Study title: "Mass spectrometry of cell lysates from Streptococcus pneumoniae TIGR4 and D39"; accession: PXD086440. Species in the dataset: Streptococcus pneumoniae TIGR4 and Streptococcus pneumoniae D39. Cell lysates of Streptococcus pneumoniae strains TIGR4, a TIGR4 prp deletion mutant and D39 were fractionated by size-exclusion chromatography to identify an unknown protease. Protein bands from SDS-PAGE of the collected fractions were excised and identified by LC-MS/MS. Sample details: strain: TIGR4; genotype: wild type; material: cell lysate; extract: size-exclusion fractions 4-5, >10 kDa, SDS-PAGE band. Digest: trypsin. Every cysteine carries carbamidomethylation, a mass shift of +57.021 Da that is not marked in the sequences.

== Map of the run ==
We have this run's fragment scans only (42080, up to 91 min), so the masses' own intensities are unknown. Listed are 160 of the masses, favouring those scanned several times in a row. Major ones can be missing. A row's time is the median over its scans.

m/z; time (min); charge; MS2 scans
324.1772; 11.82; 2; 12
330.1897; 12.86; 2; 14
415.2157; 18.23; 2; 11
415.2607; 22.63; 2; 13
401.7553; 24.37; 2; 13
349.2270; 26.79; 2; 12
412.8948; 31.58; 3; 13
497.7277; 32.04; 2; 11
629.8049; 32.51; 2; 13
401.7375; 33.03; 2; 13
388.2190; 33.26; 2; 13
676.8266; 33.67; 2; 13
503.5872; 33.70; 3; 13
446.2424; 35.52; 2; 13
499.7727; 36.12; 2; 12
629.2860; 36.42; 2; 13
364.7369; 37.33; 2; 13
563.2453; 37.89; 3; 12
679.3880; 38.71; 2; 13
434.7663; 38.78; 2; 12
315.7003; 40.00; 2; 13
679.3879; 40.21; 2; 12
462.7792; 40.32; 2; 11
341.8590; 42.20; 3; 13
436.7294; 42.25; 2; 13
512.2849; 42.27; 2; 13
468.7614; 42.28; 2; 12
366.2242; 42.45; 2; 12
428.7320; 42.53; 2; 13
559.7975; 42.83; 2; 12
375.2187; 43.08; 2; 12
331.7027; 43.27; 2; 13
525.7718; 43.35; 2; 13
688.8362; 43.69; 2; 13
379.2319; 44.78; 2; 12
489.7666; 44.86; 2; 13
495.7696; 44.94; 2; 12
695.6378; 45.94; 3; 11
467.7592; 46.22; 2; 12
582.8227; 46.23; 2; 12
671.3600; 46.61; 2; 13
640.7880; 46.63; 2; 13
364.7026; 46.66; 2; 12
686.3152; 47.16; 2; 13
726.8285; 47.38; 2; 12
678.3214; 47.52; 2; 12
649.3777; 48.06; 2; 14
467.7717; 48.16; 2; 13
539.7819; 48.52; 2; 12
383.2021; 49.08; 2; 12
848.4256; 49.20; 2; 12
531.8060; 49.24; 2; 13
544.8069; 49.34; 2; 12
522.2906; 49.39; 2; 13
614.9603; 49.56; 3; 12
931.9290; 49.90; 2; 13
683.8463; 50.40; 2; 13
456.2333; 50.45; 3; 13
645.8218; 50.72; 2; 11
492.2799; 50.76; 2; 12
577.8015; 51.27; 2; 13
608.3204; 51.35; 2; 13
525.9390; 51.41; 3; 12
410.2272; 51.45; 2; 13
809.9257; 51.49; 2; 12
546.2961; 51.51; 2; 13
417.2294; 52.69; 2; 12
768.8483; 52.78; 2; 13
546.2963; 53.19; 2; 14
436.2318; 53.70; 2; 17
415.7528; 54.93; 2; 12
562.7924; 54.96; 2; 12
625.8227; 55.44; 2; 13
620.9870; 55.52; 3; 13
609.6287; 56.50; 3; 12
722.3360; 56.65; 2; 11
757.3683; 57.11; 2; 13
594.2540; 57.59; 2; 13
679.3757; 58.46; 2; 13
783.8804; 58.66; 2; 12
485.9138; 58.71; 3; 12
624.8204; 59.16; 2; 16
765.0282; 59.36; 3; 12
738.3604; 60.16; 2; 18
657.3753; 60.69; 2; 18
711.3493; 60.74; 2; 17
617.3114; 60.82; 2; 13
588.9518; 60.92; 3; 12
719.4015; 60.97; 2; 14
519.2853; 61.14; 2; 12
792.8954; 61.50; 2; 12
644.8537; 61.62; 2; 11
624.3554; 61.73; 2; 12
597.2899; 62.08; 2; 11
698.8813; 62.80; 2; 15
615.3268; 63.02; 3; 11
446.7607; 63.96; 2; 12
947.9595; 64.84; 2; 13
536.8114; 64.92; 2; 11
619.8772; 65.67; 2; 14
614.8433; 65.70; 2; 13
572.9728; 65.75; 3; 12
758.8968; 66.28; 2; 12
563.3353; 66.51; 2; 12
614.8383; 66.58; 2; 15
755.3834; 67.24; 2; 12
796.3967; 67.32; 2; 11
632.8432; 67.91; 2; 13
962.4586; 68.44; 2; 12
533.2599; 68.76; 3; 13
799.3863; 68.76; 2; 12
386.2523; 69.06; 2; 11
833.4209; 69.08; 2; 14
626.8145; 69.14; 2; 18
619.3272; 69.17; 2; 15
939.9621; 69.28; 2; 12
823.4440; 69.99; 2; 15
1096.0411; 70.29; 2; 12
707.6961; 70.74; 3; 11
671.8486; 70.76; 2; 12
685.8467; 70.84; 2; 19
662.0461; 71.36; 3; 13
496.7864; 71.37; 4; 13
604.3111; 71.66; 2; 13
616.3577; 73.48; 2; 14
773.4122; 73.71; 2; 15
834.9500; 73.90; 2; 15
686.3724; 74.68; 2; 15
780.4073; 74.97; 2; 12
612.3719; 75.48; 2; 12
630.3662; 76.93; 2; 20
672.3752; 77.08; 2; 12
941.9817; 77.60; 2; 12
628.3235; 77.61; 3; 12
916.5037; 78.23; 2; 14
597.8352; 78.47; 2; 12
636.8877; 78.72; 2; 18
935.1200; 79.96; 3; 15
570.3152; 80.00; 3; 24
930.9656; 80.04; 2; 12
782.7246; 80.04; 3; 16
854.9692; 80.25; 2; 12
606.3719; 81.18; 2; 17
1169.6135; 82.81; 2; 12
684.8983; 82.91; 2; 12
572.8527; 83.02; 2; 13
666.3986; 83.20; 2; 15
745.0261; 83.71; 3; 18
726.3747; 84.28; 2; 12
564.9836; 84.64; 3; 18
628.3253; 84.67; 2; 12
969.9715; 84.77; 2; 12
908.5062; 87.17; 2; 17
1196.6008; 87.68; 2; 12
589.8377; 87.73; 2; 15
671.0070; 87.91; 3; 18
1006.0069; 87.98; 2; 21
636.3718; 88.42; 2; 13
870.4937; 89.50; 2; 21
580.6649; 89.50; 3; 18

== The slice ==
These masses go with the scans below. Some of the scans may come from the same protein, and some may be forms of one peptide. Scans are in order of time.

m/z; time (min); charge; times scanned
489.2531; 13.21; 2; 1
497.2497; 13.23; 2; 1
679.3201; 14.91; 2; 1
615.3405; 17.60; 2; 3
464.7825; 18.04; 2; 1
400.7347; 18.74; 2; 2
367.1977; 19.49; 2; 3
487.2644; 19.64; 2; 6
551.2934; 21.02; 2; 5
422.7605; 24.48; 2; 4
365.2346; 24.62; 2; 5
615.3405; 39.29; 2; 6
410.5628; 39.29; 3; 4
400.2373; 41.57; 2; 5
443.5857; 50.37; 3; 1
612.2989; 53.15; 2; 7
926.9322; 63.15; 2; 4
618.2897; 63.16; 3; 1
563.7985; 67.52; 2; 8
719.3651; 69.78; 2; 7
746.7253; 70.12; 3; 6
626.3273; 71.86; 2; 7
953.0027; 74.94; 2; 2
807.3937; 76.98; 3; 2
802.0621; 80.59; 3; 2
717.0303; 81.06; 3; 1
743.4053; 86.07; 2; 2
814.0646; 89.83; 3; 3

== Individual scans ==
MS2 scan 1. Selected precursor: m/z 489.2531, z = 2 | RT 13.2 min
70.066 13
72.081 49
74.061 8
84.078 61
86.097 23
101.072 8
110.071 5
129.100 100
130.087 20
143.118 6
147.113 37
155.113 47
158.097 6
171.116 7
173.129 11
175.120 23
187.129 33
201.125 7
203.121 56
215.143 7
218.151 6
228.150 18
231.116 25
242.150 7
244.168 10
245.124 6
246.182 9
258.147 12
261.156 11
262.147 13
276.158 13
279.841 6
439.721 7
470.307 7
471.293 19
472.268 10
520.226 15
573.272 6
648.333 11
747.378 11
Proposed sequence: VMVKDEEK, 0.98
From: PTS system sucrose-specific EIIBCA component (SPD_1532, A0A0H2ZRJ4)
Peaks accounted for: 147.113 = y1, 276.158 = y2, 520.226 = y4, 747.378 = y6, 439.721 = y7^2+, 231.116 = b2, 130.087 = y1-NH3, 258.147 = y2-H2O, 203.121 = a2, 72.081 = V immonium

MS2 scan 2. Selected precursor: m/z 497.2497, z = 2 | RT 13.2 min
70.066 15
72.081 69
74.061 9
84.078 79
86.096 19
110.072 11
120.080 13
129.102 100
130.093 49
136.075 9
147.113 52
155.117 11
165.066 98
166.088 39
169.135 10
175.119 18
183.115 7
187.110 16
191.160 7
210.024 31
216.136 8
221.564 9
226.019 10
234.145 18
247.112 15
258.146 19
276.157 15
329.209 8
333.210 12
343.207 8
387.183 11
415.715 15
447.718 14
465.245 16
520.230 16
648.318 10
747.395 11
Relative to scan 1, this peptide measures about 15.99 Da heavier. Shared peaks include scan 1's y1, y2, y4 and y6. Moved by the same mass, divided by the ion's charge: scan 1's b2 to 247.112, y7^2+ to 447.718.
Proposed sequence: VM(ox)VKDEEK, 0.99
From: PTS system sucrose-specific EIIBCA component (SPD_1532, A0A0H2ZRJ4)
Peaks accounted for: 147.113 = y1, 276.157 = y2, 520.230 = y4, 648.318 = y5, 747.395 = y6, 447.718 = y7^2+, 247.112 = b2, 129.102 = y1-H2O, 258.146 = y2-H2O, 387.183 = y3-H2O, 183.115 = b2-CH4SO, 72.081 = V immonium

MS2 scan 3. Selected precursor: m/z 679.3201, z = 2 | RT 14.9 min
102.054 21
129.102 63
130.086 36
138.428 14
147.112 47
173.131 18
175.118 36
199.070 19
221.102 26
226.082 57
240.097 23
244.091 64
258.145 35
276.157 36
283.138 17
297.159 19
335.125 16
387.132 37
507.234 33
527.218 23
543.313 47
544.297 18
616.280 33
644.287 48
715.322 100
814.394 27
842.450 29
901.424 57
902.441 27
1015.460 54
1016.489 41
Proposed sequence: ENVNSVAHCATR, 0.99
From: PTS system sucrose-specific EIIBCA component (SPD_1532, A0A0H2ZRJ4)
Peaks accounted for: 175.118 = y1, 507.234 = y4, 644.287 = y5, 715.322 = y6, 814.394 = y7, 901.424 = y8, 1015.460 = y9, 244.091 = b2, 226.082 = b2-H2O, 102.054 = a1, 258.145 = int SVA

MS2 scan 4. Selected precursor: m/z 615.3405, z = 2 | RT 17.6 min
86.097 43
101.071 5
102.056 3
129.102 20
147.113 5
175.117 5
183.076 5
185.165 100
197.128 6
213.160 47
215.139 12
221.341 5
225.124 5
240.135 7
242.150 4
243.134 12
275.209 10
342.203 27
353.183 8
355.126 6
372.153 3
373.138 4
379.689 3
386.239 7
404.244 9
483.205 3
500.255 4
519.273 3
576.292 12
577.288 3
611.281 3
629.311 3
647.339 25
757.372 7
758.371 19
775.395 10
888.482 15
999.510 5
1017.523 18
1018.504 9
Proposed sequence: VIEIQAGDEKK, 0.99
From: Oxidoreductase, pyridine nucleotide-disulfide, class I (SP_1588, A0A0H2UQW7)
Peaks accounted for: 147.113 = y1, 275.209 = y2, 404.244 = y3, 519.273 = y4, 576.292 = y5, 647.339 = y6, 775.395 = y7, 888.482 = y8, 1017.523 = y9, 213.160 = b2, 342.203 = b3, 129.102 = y1-H2O, 386.239 = y3-H2O, 758.371 = y7-NH3, 379.689 = y7-NH3^2+, 999.510 = y9-H2O, 500.255 = y9-H2O^2+, 185.165 = a2, 215.139 = int IE-CO, 225.124 = int IE-H2O, 242.150 = int IQ, 243.134 = int IE, 372.153 = int QAGD, 373.138 = int AGDE, 86.097 = L/I immonium, 101.071 = Q immonium, 102.056 = E immonium

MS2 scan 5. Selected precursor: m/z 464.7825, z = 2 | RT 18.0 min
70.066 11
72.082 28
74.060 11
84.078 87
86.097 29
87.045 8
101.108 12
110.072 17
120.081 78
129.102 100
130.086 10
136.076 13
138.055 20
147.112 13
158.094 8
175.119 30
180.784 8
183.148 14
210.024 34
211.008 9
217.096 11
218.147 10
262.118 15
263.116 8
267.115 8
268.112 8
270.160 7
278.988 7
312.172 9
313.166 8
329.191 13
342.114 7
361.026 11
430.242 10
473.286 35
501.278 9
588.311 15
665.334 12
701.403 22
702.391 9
Proposed sequence: KVIDALGGR, 0.99
From: PTS system sucrose-specific EIIBCA component (SPD_1532, A0A0H2ZRJ4)
Peaks accounted for: 175.119 = y1, 473.286 = y5, 588.311 = y6, 701.403 = y7, 158.094 = y1-NH3, 101.108 = a1, 72.082 = V immonium, 86.097 = L/I immonium

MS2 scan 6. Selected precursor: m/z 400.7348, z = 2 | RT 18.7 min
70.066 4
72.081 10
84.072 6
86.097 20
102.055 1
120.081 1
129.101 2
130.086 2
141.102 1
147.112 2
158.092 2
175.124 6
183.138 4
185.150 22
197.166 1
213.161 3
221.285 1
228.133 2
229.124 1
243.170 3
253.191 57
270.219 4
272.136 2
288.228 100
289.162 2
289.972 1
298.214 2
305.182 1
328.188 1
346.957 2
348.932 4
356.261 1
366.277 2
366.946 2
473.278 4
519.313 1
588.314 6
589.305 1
Proposed sequence: VIDALGGR, 0.90
From: PTS system sucrose-specific EIIBCA component (SPD_1532, A0A0H2ZRJ4)
Peaks accounted for: 289.162 = y3, 473.278 = y5, 588.314 = y6, 213.161 = b2, 328.188 = b3, 158.092 = y1-NH3, 272.136 = y3-NH3, 72.081 = V immonium, 86.097 = L/I immonium

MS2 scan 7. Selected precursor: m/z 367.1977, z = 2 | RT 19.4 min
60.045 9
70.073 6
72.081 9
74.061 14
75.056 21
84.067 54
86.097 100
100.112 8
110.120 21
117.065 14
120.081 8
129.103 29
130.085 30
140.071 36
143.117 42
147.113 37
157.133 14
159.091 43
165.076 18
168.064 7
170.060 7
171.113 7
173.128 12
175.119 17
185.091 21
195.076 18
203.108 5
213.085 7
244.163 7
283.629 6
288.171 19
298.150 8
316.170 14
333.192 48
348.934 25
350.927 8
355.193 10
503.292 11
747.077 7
Proposed sequence: unassigned

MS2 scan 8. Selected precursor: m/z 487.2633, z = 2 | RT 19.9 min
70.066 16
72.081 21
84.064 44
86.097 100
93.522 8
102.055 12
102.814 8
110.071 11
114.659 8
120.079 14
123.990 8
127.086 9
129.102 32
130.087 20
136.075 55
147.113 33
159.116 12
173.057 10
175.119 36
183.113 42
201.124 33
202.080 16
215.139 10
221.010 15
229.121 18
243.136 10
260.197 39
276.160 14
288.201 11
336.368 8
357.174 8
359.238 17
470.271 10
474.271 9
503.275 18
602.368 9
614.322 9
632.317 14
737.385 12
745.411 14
Proposed sequence: EVIENLEK, 0.99
From: PTS system sucrose-specific EIIBCA component (SPD_1532, A0A0H2ZRJ4)
Peaks accounted for: 147.113 = y1, 276.160 = y2, 503.275 = y4, 632.317 = y5, 745.411 = y6, 229.121 = b2, 129.102 = y1-H2O, 130.087 = y1-NH3, 243.136 = y4-H2O^2+, 614.322 = y5-H2O, 102.055 = a1, 201.124 = a2, 357.174 = int IEN, 72.081 = V immonium, 86.097 = L/I immonium

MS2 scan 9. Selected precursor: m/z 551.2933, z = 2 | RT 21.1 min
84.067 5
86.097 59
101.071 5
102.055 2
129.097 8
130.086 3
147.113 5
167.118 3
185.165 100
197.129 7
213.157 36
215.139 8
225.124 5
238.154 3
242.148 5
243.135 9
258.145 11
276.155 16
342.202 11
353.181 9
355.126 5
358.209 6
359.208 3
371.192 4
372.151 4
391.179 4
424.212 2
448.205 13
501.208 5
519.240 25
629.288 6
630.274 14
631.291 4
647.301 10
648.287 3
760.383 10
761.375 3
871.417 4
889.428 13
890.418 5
Relative to scan 4, this peptide measures about 128.09 Da lighter. Recurring here: that scan's b2, b3 and y1. Moved by the same mass: that scan's y3 to 276.155 (y2 here), y4 to 391.179 (y3 here), y5 to 448.205 (y4 here), y6 to 519.240 (y5 here), y7 to 647.301 (y6 here).
Proposed sequence: VIEIQAGDEK, 0.99
From: Oxidoreductase, pyridine nucleotide-disulfide, class I (SP_1588, A0A0H2UQW7)
Peaks accounted for: 147.113 = y1, 276.155 = y2, 391.179 = y3, 448.205 = y4, 519.240 = y5, 647.301 = y6, 760.383 = y7, 889.428 = y8, 213.157 = b2, 342.202 = b3, 130.086 = y1-NH3, 258.145 = y2-H2O, 629.288 = y6-H2O, 630.274 = y6-NH3, 871.417 = y8-H2O, 185.165 = a2, 215.139 = int IE-CO, 225.124 = int IE-H2O, 242.148 = int IQ, 243.135 = int IE, 353.181 = int EIQ-H2O, 371.192 = int EIQ, 372.151 = int QAGD, 86.097 = L/I immonium, 101.071 = Q immonium, 102.055 = E immonium

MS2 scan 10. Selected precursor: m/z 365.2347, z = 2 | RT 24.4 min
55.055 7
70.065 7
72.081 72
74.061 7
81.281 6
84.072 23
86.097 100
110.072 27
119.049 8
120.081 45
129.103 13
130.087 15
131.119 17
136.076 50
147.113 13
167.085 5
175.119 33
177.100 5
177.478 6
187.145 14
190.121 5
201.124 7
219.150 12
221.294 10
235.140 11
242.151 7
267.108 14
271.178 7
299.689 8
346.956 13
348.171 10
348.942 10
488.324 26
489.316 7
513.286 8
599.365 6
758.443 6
Proposed sequence: unknown

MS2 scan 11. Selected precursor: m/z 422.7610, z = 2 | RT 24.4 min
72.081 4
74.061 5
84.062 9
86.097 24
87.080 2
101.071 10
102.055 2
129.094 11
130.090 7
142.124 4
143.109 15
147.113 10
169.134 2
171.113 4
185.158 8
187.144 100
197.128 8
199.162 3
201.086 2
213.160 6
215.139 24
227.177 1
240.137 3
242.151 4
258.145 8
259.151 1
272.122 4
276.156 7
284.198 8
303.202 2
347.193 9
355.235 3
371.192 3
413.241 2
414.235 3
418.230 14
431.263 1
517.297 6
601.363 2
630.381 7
Proposed sequence: TLLVAAEK, 0.99
From: Oxidoreductase, pyridine nucleotide-disulfide, class I (SP_1588, A0A0H2UQW7)
Peaks accounted for: 147.113 = y1, 276.156 = y2, 347.193 = y3, 418.230 = y4, 517.297 = y5, 259.151 = y5^2+, 630.381 = y6, 215.139 = b2, 258.145 = y2-H2O, 197.128 = b2-H2O, 74.061 = a1, 187.144 = a2, 171.113 = int VA, 201.086 = int AE, 213.160 = int LV, 227.177 = int LL, 242.151 = int VAA, 272.122 = int AAE, 284.198 = int LVA, 355.235 = int LVAA, 371.192 = int VAAE, 72.081 = V immonium, 86.097 = L/I immonium, 102.055 = E immonium

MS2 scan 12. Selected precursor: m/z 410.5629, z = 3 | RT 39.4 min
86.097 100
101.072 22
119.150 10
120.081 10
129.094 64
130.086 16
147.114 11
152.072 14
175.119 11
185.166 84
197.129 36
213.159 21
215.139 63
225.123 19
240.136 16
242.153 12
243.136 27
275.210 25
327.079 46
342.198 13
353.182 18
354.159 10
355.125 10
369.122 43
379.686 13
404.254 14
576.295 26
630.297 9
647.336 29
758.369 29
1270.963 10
Same neutral mass as scan 4, in a different charge state, but 22 min later. Shared peaks include scan 4's b2, b3, y1, y2, y3, y5 and y6.
Proposed sequence: VIEIQAGDEKK, 0.99
From: Oxidoreductase, pyridine nucleotide-disulfide, class I (SP_1588, A0A0H2UQW7)
Peaks accounted for: 147.114 = y1, 275.210 = y2, 404.254 = y3, 576.295 = y5, 647.336 = y6, 213.159 = b2, 342.198 = b3, 130.086 = y1-NH3, 630.297 = y6-NH3, 758.369 = y7-NH3, 379.686 = y7-NH3^2+, 185.166 = a2, 215.139 = int IE-CO, 225.123 = int IE-H2O, 243.136 = int IE, 86.097 = L/I immonium, 101.072 = Q immonium

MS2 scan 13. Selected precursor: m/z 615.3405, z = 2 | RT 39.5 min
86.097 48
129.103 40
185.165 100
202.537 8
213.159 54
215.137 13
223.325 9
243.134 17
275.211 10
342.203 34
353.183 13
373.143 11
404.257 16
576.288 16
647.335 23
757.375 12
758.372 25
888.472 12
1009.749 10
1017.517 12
Same precursor as scan 4, but 22 min later. Recurring here: that scan's b2, b3, y2, y5, y6, y8 and y9.
Proposed sequence: VIEIQAGDEKK, 0.99
From: Oxidoreductase, pyridine nucleotide-disulfide, class I (SP_1588, A0A0H2UQW7)
Peaks accounted for: 275.211 = y2, 404.257 = y3, 576.288 = y5, 647.335 = y6, 888.472 = y8, 1017.517 = y9, 213.159 = b2, 342.203 = b3, 129.103 = y1-H2O, 757.375 = y7-H2O, 758.372 = y7-NH3, 185.165 = a2, 215.137 = int IE-CO, 243.134 = int IE, 86.097 = L/I immonium

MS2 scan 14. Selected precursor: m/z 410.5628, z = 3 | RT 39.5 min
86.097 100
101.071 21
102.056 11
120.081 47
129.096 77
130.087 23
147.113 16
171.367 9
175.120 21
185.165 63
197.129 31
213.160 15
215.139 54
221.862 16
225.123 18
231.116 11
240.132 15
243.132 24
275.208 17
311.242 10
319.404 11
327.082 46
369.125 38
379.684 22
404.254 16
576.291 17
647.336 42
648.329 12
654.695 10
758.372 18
Same neutral mass as scan 4, in a different charge state, but 22 min later. Recurring here: that scan's b2, y1, y2, y3 and y6.
Proposed sequence: VIEIQAGDEKK, 0.99
From: Oxidoreductase, pyridine nucleotide-disulfide, class I (SP_1588, A0A0H2UQW7)
Peaks accounted for: 147.113 = y1, 275.208 = y2, 404.254 = y3, 647.336 = y6, 213.160 = b2, 130.087 = y1-NH3, 758.372 = y7-NH3, 379.684 = y7-NH3^2+, 185.165 = a2, 215.139 = int IE-CO, 225.123 = int IE-H2O, 243.132 = int IE, 86.097 = L/I immonium, 101.071 = Q immonium, 102.056 = E immonium

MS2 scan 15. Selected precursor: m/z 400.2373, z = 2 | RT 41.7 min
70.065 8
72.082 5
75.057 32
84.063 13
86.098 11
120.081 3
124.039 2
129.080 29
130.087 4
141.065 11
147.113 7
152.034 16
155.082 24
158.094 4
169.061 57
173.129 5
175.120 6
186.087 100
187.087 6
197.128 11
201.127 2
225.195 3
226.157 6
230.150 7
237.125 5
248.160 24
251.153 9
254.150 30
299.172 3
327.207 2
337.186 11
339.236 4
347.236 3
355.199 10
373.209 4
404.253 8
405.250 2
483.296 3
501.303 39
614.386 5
Proposed sequence: GQIPGVTK, 0.99
From: Small ribosomal subunit protein uS14 (rpsN, Q04MM3)
Peaks accounted for: 147.113 = y1, 248.160 = y2, 404.253 = y4, 501.303 = y5, 251.153 = y5^2+, 614.386 = y6, 186.087 = b2, 299.172 = b3, 130.087 = y1-NH3, 230.150 = y2-H2O, 483.296 = y5-H2O, 169.061 = b2-NH3, 158.094 = a2, 155.082 = int PG, 254.150 = int PGV, 355.199 = int PGVT, 70.065 = P immonium, 72.082 = V immonium, 86.098 = L/I immonium

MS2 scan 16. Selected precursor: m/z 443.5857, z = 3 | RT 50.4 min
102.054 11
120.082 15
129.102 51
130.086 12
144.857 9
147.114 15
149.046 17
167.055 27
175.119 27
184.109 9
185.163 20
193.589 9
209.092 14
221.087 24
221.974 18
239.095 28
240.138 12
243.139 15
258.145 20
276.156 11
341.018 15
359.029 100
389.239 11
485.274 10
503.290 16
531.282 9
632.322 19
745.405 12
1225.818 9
Compared with scan 8, the neutral mass is about 355.22 Da heavier. Recurring here: that scan's y1, y2, y5 and y6.
Proposed sequence: INKEVIENLEK, 0.99
From: PTS system sucrose-specific EIIBCA component (SPD_1532, A0A0H2ZRJ4)
Peaks accounted for: 147.114 = y1, 276.156 = y2, 389.239 = y3, 503.290 = y4, 632.322 = y5, 745.405 = y6, 485.274 = b4, 243.139 = b4^2+, 129.102 = y1-H2O, 130.086 = y1-NH3, 258.145 = y2-H2O, 102.054 = E immonium

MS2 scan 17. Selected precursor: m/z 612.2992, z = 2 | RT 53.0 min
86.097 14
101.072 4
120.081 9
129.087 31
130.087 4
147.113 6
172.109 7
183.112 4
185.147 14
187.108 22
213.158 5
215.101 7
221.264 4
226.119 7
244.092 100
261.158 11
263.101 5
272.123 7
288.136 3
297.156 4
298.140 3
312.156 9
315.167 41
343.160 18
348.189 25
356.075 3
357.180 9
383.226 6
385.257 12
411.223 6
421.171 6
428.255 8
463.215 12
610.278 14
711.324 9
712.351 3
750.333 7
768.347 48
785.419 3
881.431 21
Proposed sequence: AGDVLGTFDSNK, 0.99
From: PTS system sucrose-specific EIIBCA component (SPD_1532, A0A0H2ZRJ4)
Peaks accounted for: 147.113 = y1, 261.158 = y2, 348.189 = y3, 463.215 = y4, 610.278 = y5, 711.324 = y6, 768.347 = y7, 881.431 = y8, 244.092 = b3, 343.160 = b4, 130.087 = y1-NH3, 750.333 = y7-H2O, 101.072 = a2, 315.167 = a4, 187.108 = int DV-CO, 213.158 = int VL, 215.101 = int DV, 263.101 = int FD, 272.123 = int GDV, 421.171 = int GTFD, 86.097 = L/I immonium, 120.081 = F immonium

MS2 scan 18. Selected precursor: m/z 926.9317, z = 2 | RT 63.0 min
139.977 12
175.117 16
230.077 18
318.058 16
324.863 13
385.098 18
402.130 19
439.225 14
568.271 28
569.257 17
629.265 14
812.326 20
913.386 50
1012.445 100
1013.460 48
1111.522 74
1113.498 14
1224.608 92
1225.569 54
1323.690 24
Proposed sequence: NDGDQVLVVTEDETYR, 0.99
From: Oxidoreductase, pyridine nucleotide-disulfide, class I (SP_1588, A0A0H2UQW7)
Peaks accounted for: 175.117 = y1, 439.225 = y3, 568.271 = y4, 913.386 = y7, 1012.445 = y8, 1111.522 = y9, 1224.608 = y10, 1323.690 = y11, 230.077 = b2, 402.130 = b4, 629.265 = b6, 385.098 = b4-NH3

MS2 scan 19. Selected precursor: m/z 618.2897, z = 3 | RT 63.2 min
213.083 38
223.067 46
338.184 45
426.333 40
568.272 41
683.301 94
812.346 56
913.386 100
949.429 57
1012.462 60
Same neutral mass as scan 18, in a different charge state and at about the same time. Shared peaks include that scan's y4, y7 and y8.
Proposed sequence: NDGDQVLVVTEDETYR, 0.90
From: Oxidoreductase, pyridine nucleotide-disulfide, class I (SP_1588, A0A0H2UQW7)
Peaks accounted for: 338.184 = y2, 568.272 = y4, 683.301 = y5, 812.346 = y6, 913.386 = y7, 1012.462 = y8

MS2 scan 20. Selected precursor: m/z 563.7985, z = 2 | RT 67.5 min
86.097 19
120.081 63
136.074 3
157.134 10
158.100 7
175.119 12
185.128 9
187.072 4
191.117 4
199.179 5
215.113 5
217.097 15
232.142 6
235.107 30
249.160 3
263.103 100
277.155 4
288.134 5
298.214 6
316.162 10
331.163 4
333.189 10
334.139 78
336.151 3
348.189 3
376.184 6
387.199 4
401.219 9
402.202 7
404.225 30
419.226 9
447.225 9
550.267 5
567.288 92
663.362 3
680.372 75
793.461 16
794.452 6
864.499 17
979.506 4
Proposed sequence: FDALLYATGR, 0.99
From: Oxidoreductase, pyridine nucleotide-disulfide, class I (SP_1588, A0A0H2UQW7)
Peaks accounted for: 175.119 = y1, 232.142 = y2, 333.189 = y3, 404.225 = y4, 567.288 = y5, 680.372 = y6, 793.461 = y7, 864.499 = y8, 979.506 = y9, 263.103 = b2, 334.139 = b3, 447.225 = b4, 215.113 = y2-NH3, 316.162 = y3-NH3, 387.199 = y4-NH3, 550.267 = y5-NH3, 235.107 = a2, 419.226 = a4, 157.134 = int AL-CO, 185.128 = int AL, 187.072 = int DA, 249.160 = int LY-CO, 277.155 = int LY, 298.214 = int ALL, 348.189 = int LYA, 86.097 = L/I immonium, 120.081 = F immonium, 136.074 = Y immonium

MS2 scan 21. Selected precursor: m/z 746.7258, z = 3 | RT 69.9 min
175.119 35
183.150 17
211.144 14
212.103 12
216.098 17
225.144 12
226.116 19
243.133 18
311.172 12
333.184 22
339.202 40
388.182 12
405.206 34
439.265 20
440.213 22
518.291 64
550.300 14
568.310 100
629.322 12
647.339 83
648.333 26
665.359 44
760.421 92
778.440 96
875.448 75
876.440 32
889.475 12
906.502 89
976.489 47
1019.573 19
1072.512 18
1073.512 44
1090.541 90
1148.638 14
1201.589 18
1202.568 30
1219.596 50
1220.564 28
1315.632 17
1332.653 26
Proposed sequence: KPNVEPLQLENTDIELTER, 0.99
From: Oxidoreductase, pyridine nucleotide-disulfide, class I (SP_1588, A0A0H2UQW7)
Peaks accounted for: 175.119 = y1, 405.206 = y3, 518.291 = y4, 647.339 = y5, 760.421 = y6, 875.448 = y7, 976.489 = y8, 1090.541 = y9, 1219.596 = y10, 1332.653 = y11, 439.265 = b4, 568.310 = b5, 665.359 = b6, 333.184 = b6^2+, 778.440 = b7, 906.502 = b8, 1019.573 = b9, 1148.638 = b10, 388.182 = y3-NH3, 629.322 = y5-H2O, 1072.512 = y9-H2O, 1073.512 = y9-NH3, 1201.589 = y10-H2O, 1202.568 = y10-NH3, 1315.632 = y11-NH3, 550.300 = b5-H2O, 648.333 = b6-NH3, 889.475 = b8-NH3, 183.150 = int PL-CO, 211.144 = int PL, 212.103 = int PN, 216.098 = int NT, 243.133 = int LE, 311.172 = int PNV, 339.202 = int PLQ, 440.213 = int PNVE

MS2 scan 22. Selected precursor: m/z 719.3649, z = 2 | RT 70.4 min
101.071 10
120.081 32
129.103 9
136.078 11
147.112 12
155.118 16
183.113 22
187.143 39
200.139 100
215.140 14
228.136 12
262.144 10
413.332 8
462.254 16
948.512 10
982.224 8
Proposed sequence: NIFDSTGIQSLDK, 0.90
From: Oxidoreductase, pyridine nucleotide-disulfide, class I (SP_1588, A0A0H2UQW7)
Peaks accounted for: 147.112 = y1, 262.144 = y2, 462.254 = y4, 948.512 = y9, 228.136 = b2, 129.103 = y1-H2O, 200.139 = a2, 101.071 = Q immonium, 120.081 = F immonium

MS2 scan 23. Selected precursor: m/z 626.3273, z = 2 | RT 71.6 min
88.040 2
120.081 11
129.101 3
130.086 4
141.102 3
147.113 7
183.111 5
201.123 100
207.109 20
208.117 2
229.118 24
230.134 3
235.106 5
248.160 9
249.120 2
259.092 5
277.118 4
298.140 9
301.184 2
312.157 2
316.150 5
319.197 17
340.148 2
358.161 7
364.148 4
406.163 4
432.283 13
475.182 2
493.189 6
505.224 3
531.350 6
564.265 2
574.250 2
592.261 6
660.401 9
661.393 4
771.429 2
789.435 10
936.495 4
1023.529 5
Proposed sequence: DLSFEEVIATK, 0.99
From: Oxidoreductase, pyridine nucleotide-disulfide, class I (SP_1588, A0A0H2UQW7)
Peaks accounted for: 147.113 = y1, 248.160 = y2, 319.197 = y3, 432.283 = y4, 531.350 = y5, 789.435 = y7, 936.495 = y8, 1023.529 = y9, 229.118 = b2, 316.150 = b3, 592.261 = b5, 129.101 = y1-H2O, 130.086 = y1-NH3, 301.184 = y3-H2O, 771.429 = y7-H2O, 298.140 = b3-H2O, 574.250 = b5-H2O, 88.040 = a1, 201.123 = a2, 564.265 = a5, 235.106 = int SF, 259.092 = int EE, 277.118 = int FE, 340.148 = int EEV-H2O, 358.161 = int EEV, 364.148 = int SFE, 406.163 = int FEE, 493.189 = int SFEE, 120.081 = F immonium

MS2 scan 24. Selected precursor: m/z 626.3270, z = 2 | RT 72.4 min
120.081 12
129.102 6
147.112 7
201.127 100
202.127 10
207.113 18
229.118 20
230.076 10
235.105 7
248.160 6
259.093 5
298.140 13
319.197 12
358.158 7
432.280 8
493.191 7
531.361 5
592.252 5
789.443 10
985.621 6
Same precursor as scan 23. Shared peaks include that scan's b2, b5, y1, y2, y3, y4 and y7.
Proposed sequence: DLSFEEVIATK, 0.99
From: Oxidoreductase, pyridine nucleotide-disulfide, class I (SP_1588, A0A0H2UQW7)
Peaks accounted for: 147.112 = y1, 248.160 = y2, 319.197 = y3, 432.280 = y4, 789.443 = y7, 229.118 = b2, 592.252 = b5, 129.102 = y1-H2O, 298.140 = b3-H2O, 201.127 = a2, 207.113 = int SF-CO, 235.105 = int SF, 259.093 = int EE, 358.158 = int EEV, 493.191 = int SFEE, 120.081 = F immonium

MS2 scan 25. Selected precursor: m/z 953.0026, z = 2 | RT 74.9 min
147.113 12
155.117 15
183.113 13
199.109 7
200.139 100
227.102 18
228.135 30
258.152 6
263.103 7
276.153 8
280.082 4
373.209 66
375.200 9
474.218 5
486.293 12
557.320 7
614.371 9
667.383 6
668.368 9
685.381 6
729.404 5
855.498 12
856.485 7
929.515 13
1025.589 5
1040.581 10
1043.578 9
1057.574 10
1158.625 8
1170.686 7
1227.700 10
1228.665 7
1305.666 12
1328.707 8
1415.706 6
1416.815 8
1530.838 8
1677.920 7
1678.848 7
Against scan 22, this peptide measures about 467.28 Da heavier. The peaks in common include scan 22's b2 and y1. Moved by the same mass: that scan's y2 to 729.404 (y6 here), y4 to 929.515 (y8 here).
Proposed sequence: NIFDSTGIQSLDKLPEK, 0.99
From: Oxidoreductase, pyridine nucleotide-disulfide, class I (SP_1588, A0A0H2UQW7)
Peaks accounted for: 147.113 = y1, 276.153 = y2, 373.209 = y3, 486.293 = y4, 729.404 = y6, 929.515 = y8, 1057.574 = y9, 1170.686 = y10, 1227.700 = y11, 228.135 = b2, 375.200 = b3, 1040.581 = y9-NH3, 200.139 = a2, 199.109 = int PE-CO, 227.102 = int PE, 263.103 = int FD

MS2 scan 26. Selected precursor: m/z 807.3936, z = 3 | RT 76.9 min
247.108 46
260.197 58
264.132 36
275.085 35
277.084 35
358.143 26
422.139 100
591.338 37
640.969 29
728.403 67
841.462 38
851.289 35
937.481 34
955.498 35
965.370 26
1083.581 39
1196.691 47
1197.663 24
Proposed sequence: QYM(ox)EEDGIELLQNIHTTEIK, 0.90
From: Oxidoreductase, pyridine nucleotide-disulfide, class I (SP_1588, A0A0H2UQW7)
Peaks accounted for: 260.197 = y2, 591.338 = y5, 728.403 = y6, 1083.581 = y9, 422.139 = b3-NH3, 851.289 = b7-H2O, 965.370 = b8-NH3, 264.132 = a2, 277.084 = int M(ox)E

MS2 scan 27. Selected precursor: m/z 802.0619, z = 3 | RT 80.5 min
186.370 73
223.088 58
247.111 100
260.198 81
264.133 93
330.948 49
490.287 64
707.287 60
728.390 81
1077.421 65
Proposed sequence: QYMEEDGIELLQNIHTTEIK, 0.60
From: Oxidoreductase, pyridine nucleotide-disulfide, class I (SP_1588, A0A0H2UQW7), if the peptide is right
Peaks accounted for: 260.198 = y2, 490.287 = y4, 728.390 = y6, 1077.421 = b9-H2O, 264.133 = a2

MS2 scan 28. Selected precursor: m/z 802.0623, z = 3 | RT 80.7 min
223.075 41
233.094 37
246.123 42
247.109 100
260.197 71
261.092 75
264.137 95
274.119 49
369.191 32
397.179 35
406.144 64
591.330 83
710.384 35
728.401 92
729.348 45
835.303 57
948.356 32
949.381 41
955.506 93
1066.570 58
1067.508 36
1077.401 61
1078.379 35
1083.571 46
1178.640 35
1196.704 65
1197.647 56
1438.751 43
Compared with scan 26, the neutral mass is about 15.99 Da lighter. Shared peaks include that scan's y2, y5, y6 and y9.
Proposed sequence: QYMEEDGIELLQNIHTTEIK, 0.90
From: Oxidoreductase, pyridine nucleotide-disulfide, class I (SP_1588, A0A0H2UQW7)
Peaks accounted for: 260.197 = y2, 591.330 = y5, 728.401 = y6, 955.506 = y8, 1083.571 = y9, 1438.751 = y12, 710.384 = y6-H2O, 1066.570 = y9-NH3, 1178.640 = y10-H2O, 274.119 = b2-H2O, 406.144 = b3-NH3, 835.303 = b7-H2O, 948.356 = b8-H2O, 1077.401 = b9-H2O, 1078.379 = b9-NH3, 264.137 = a2

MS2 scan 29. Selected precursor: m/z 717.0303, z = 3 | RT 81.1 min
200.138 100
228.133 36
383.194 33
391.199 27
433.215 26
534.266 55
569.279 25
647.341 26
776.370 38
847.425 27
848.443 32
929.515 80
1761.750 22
Proposed sequence: VGANATYQTPWLAELTGNSR, 0.90
From: Sugar ABC transporter, permease protein (SP_0847, A0A0H2UPL3)
Peaks accounted for: 433.215 = y4, 534.266 = y5, 647.341 = y6, 847.425 = y8, 228.133 = b3, 200.138 = a3

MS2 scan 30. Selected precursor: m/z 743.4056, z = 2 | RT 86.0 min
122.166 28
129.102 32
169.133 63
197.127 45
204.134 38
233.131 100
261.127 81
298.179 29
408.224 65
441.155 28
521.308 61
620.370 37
Proposed sequence: M(ox)LTYDLIVIGFGK, 0.90
From: Oxidoreductase, pyridine nucleotide-disulfide, class I (SP_1588, A0A0H2UQW7)
Peaks accounted for: 204.134 = y2, 408.224 = y4, 521.308 = y5, 620.370 = y6, 261.127 = b2, 129.102 = y1-H2O, 197.127 = b2-CH4SO, 233.131 = a2

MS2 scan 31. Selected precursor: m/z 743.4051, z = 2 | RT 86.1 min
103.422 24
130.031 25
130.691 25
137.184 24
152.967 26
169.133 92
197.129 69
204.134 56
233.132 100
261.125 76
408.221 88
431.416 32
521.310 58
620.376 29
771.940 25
Same precursor as scan 30 and at about the same time. Recurring here: that scan's b2, y2, y4, y5 and y6.
Proposed sequence: M(ox)LTYDLIVIGFGK, 0.90
From: Oxidoreductase, pyridine nucleotide-disulfide, class I (SP_1588, A0A0H2UQW7)
Peaks accounted for: 204.134 = y2, 408.221 = y4, 521.310 = y5, 620.376 = y6, 261.125 = b2, 197.129 = b2-CH4SO, 233.132 = a2

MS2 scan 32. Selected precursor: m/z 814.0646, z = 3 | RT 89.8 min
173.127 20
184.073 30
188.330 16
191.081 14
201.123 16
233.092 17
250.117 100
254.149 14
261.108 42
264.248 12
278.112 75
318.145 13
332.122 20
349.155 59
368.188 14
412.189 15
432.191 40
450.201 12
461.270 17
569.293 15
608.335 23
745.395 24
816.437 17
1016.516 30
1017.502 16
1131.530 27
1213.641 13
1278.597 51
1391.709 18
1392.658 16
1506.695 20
Proposed sequence: NYATVAGTGVDIFDAEAHFLSNK, 0.99
From: Oxidoreductase, pyridine nucleotide-disulfide, class I (SP_1588, A0A0H2UQW7)
Peaks accounted for: 461.270 = y4, 608.335 = y5, 745.395 = y6, 816.437 = y7, 1016.516 = y9, 1131.530 = y10, 1278.597 = y11, 1391.709 = y12, 1506.695 = y13, 278.112 = b2, 349.155 = b3, 450.201 = b4, 332.122 = b3-NH3, 432.191 = b4-H2O, 250.117 = a2, 173.127 = int TV-CO, 201.123 = int TV

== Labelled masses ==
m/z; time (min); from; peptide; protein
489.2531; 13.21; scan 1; VMVKDEEK; PTS system sucrose-specific EIIBCA component (A0A0H2ZRJ4)
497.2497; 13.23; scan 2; VM(ox)VKDEEK; PTS system sucrose-specific EIIBCA component (A0A0H2ZRJ4)
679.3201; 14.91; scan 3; ENVNSVAHCATR; PTS system sucrose-specific EIIBCA component (A0A0H2ZRJ4)
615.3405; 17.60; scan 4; VIEIQAGDEKK; Oxidoreductase, pyridine nucleotide-disulfide, class I (A0A0H2UQW7)
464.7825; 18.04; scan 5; KVIDALGGR; PTS system sucrose-specific EIIBCA component (A0A0H2ZRJ4)
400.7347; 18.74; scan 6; VIDALGGR; PTS system sucrose-specific EIIBCA component (A0A0H2ZRJ4)
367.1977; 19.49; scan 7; no label; -
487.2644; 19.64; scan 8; EVIENLEK; PTS system sucrose-specific EIIBCA component (A0A0H2ZRJ4)
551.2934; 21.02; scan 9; VIEIQAGDEK; Oxidoreductase, pyridine nucleotide-disulfide, class I (A0A0H2UQW7)
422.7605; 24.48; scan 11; TLLVAAEK; Oxidoreductase, pyridine nucleotide-disulfide, class I (A0A0H2UQW7)
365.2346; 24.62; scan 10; no label; -
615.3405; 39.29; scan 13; VIEIQAGDEKK; Oxidoreductase, pyridine nucleotide-disulfide, class I (A0A0H2UQW7)
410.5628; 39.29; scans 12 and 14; VIEIQAGDEKK; Oxidoreductase, pyridine nucleotide-disulfide, class I (A0A0H2UQW7)
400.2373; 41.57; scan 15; GQIPGVTK; rpsN
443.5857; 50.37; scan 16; INKEVIENLEK; PTS system sucrose-specific EIIBCA component (A0A0H2ZRJ4)
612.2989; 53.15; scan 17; AGDVLGTFDSNK; PTS system sucrose-specific EIIBCA component (A0A0H2ZRJ4)
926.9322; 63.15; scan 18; NDGDQVLVVTEDETYR; Oxidoreductase, pyridine nucleotide-disulfide, class I (A0A0H2UQW7)
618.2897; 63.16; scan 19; NDGDQVLVVTEDETYR; Oxidoreductase, pyridine nucleotide-disulfide, class I (A0A0H2UQW7)
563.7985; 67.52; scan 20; FDALLYATGR; Oxidoreductase, pyridine nucleotide-disulfide, class I (A0A0H2UQW7)
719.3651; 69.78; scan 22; NIFDSTGIQSLDK; Oxidoreductase, pyridine nucleotide-disulfide, class I (A0A0H2UQW7)
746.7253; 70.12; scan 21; KPNVEPLQLENTDIELTER; Oxidoreductase, pyridine nucleotide-disulfide, class I (A0A0H2UQW7)
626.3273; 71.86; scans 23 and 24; DLSFEEVIATK; Oxidoreductase, pyridine nucleotide-disulfide, class I (A0A0H2UQW7)
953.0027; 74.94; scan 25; NIFDSTGIQSLDKLPEK; Oxidoreductase, pyridine nucleotide-disulfide, class I (A0A0H2UQW7)
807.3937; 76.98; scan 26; QYM(ox)EEDGIELLQNIHTTEIK; Oxidoreductase, pyridine nucleotide-disulfide, class I (A0A0H2UQW7)
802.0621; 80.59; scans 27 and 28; QYMEEDGIELLQNIHTTEIK; Oxidoreductase, pyridine nucleotide-disulfide, class I (A0A0H2UQW7)
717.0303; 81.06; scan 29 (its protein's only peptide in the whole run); VGANATYQTPWLAELTGNSR; Sugar ABC transporter, permease protein (A0A0H2UPL3) (rests on one peptide)
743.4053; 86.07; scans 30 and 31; M(ox)LTYDLIVIGFGK; Oxidoreductase, pyridine nucleotide-disulfide, class I (A0A0H2UQW7)
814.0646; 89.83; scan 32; NYATVAGTGVDIFDAEAHFLSNK; Oxidoreductase, pyridine nucleotide-disulfide, class I (A0A0H2UQW7)

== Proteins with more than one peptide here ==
- Scans 1, 2, 3, 5, 6, 8, 16 and 17: 7 peptides of PTS system sucrose-specific EIIBCA component (SPD_1532, A0A0H2ZRJ4). These scans cover residues 9-29, 32-50 and 574-585 of its 627 residues.
- Scans 4, 9, 11, 12, 13, 14, 18, 19, 20, 21, 22, 23, 24, 25, 26, 28, 30, 31 and 32: 12 peptides of Oxidoreductase, pyridine nucleotide-disulfide, class I (SP_1588, A0A0H2UQW7). These scans cover residues 1-13, 53-71, 82-115, 143-159 and 206-270 of its 438 residues. Scan 27 may belong here too.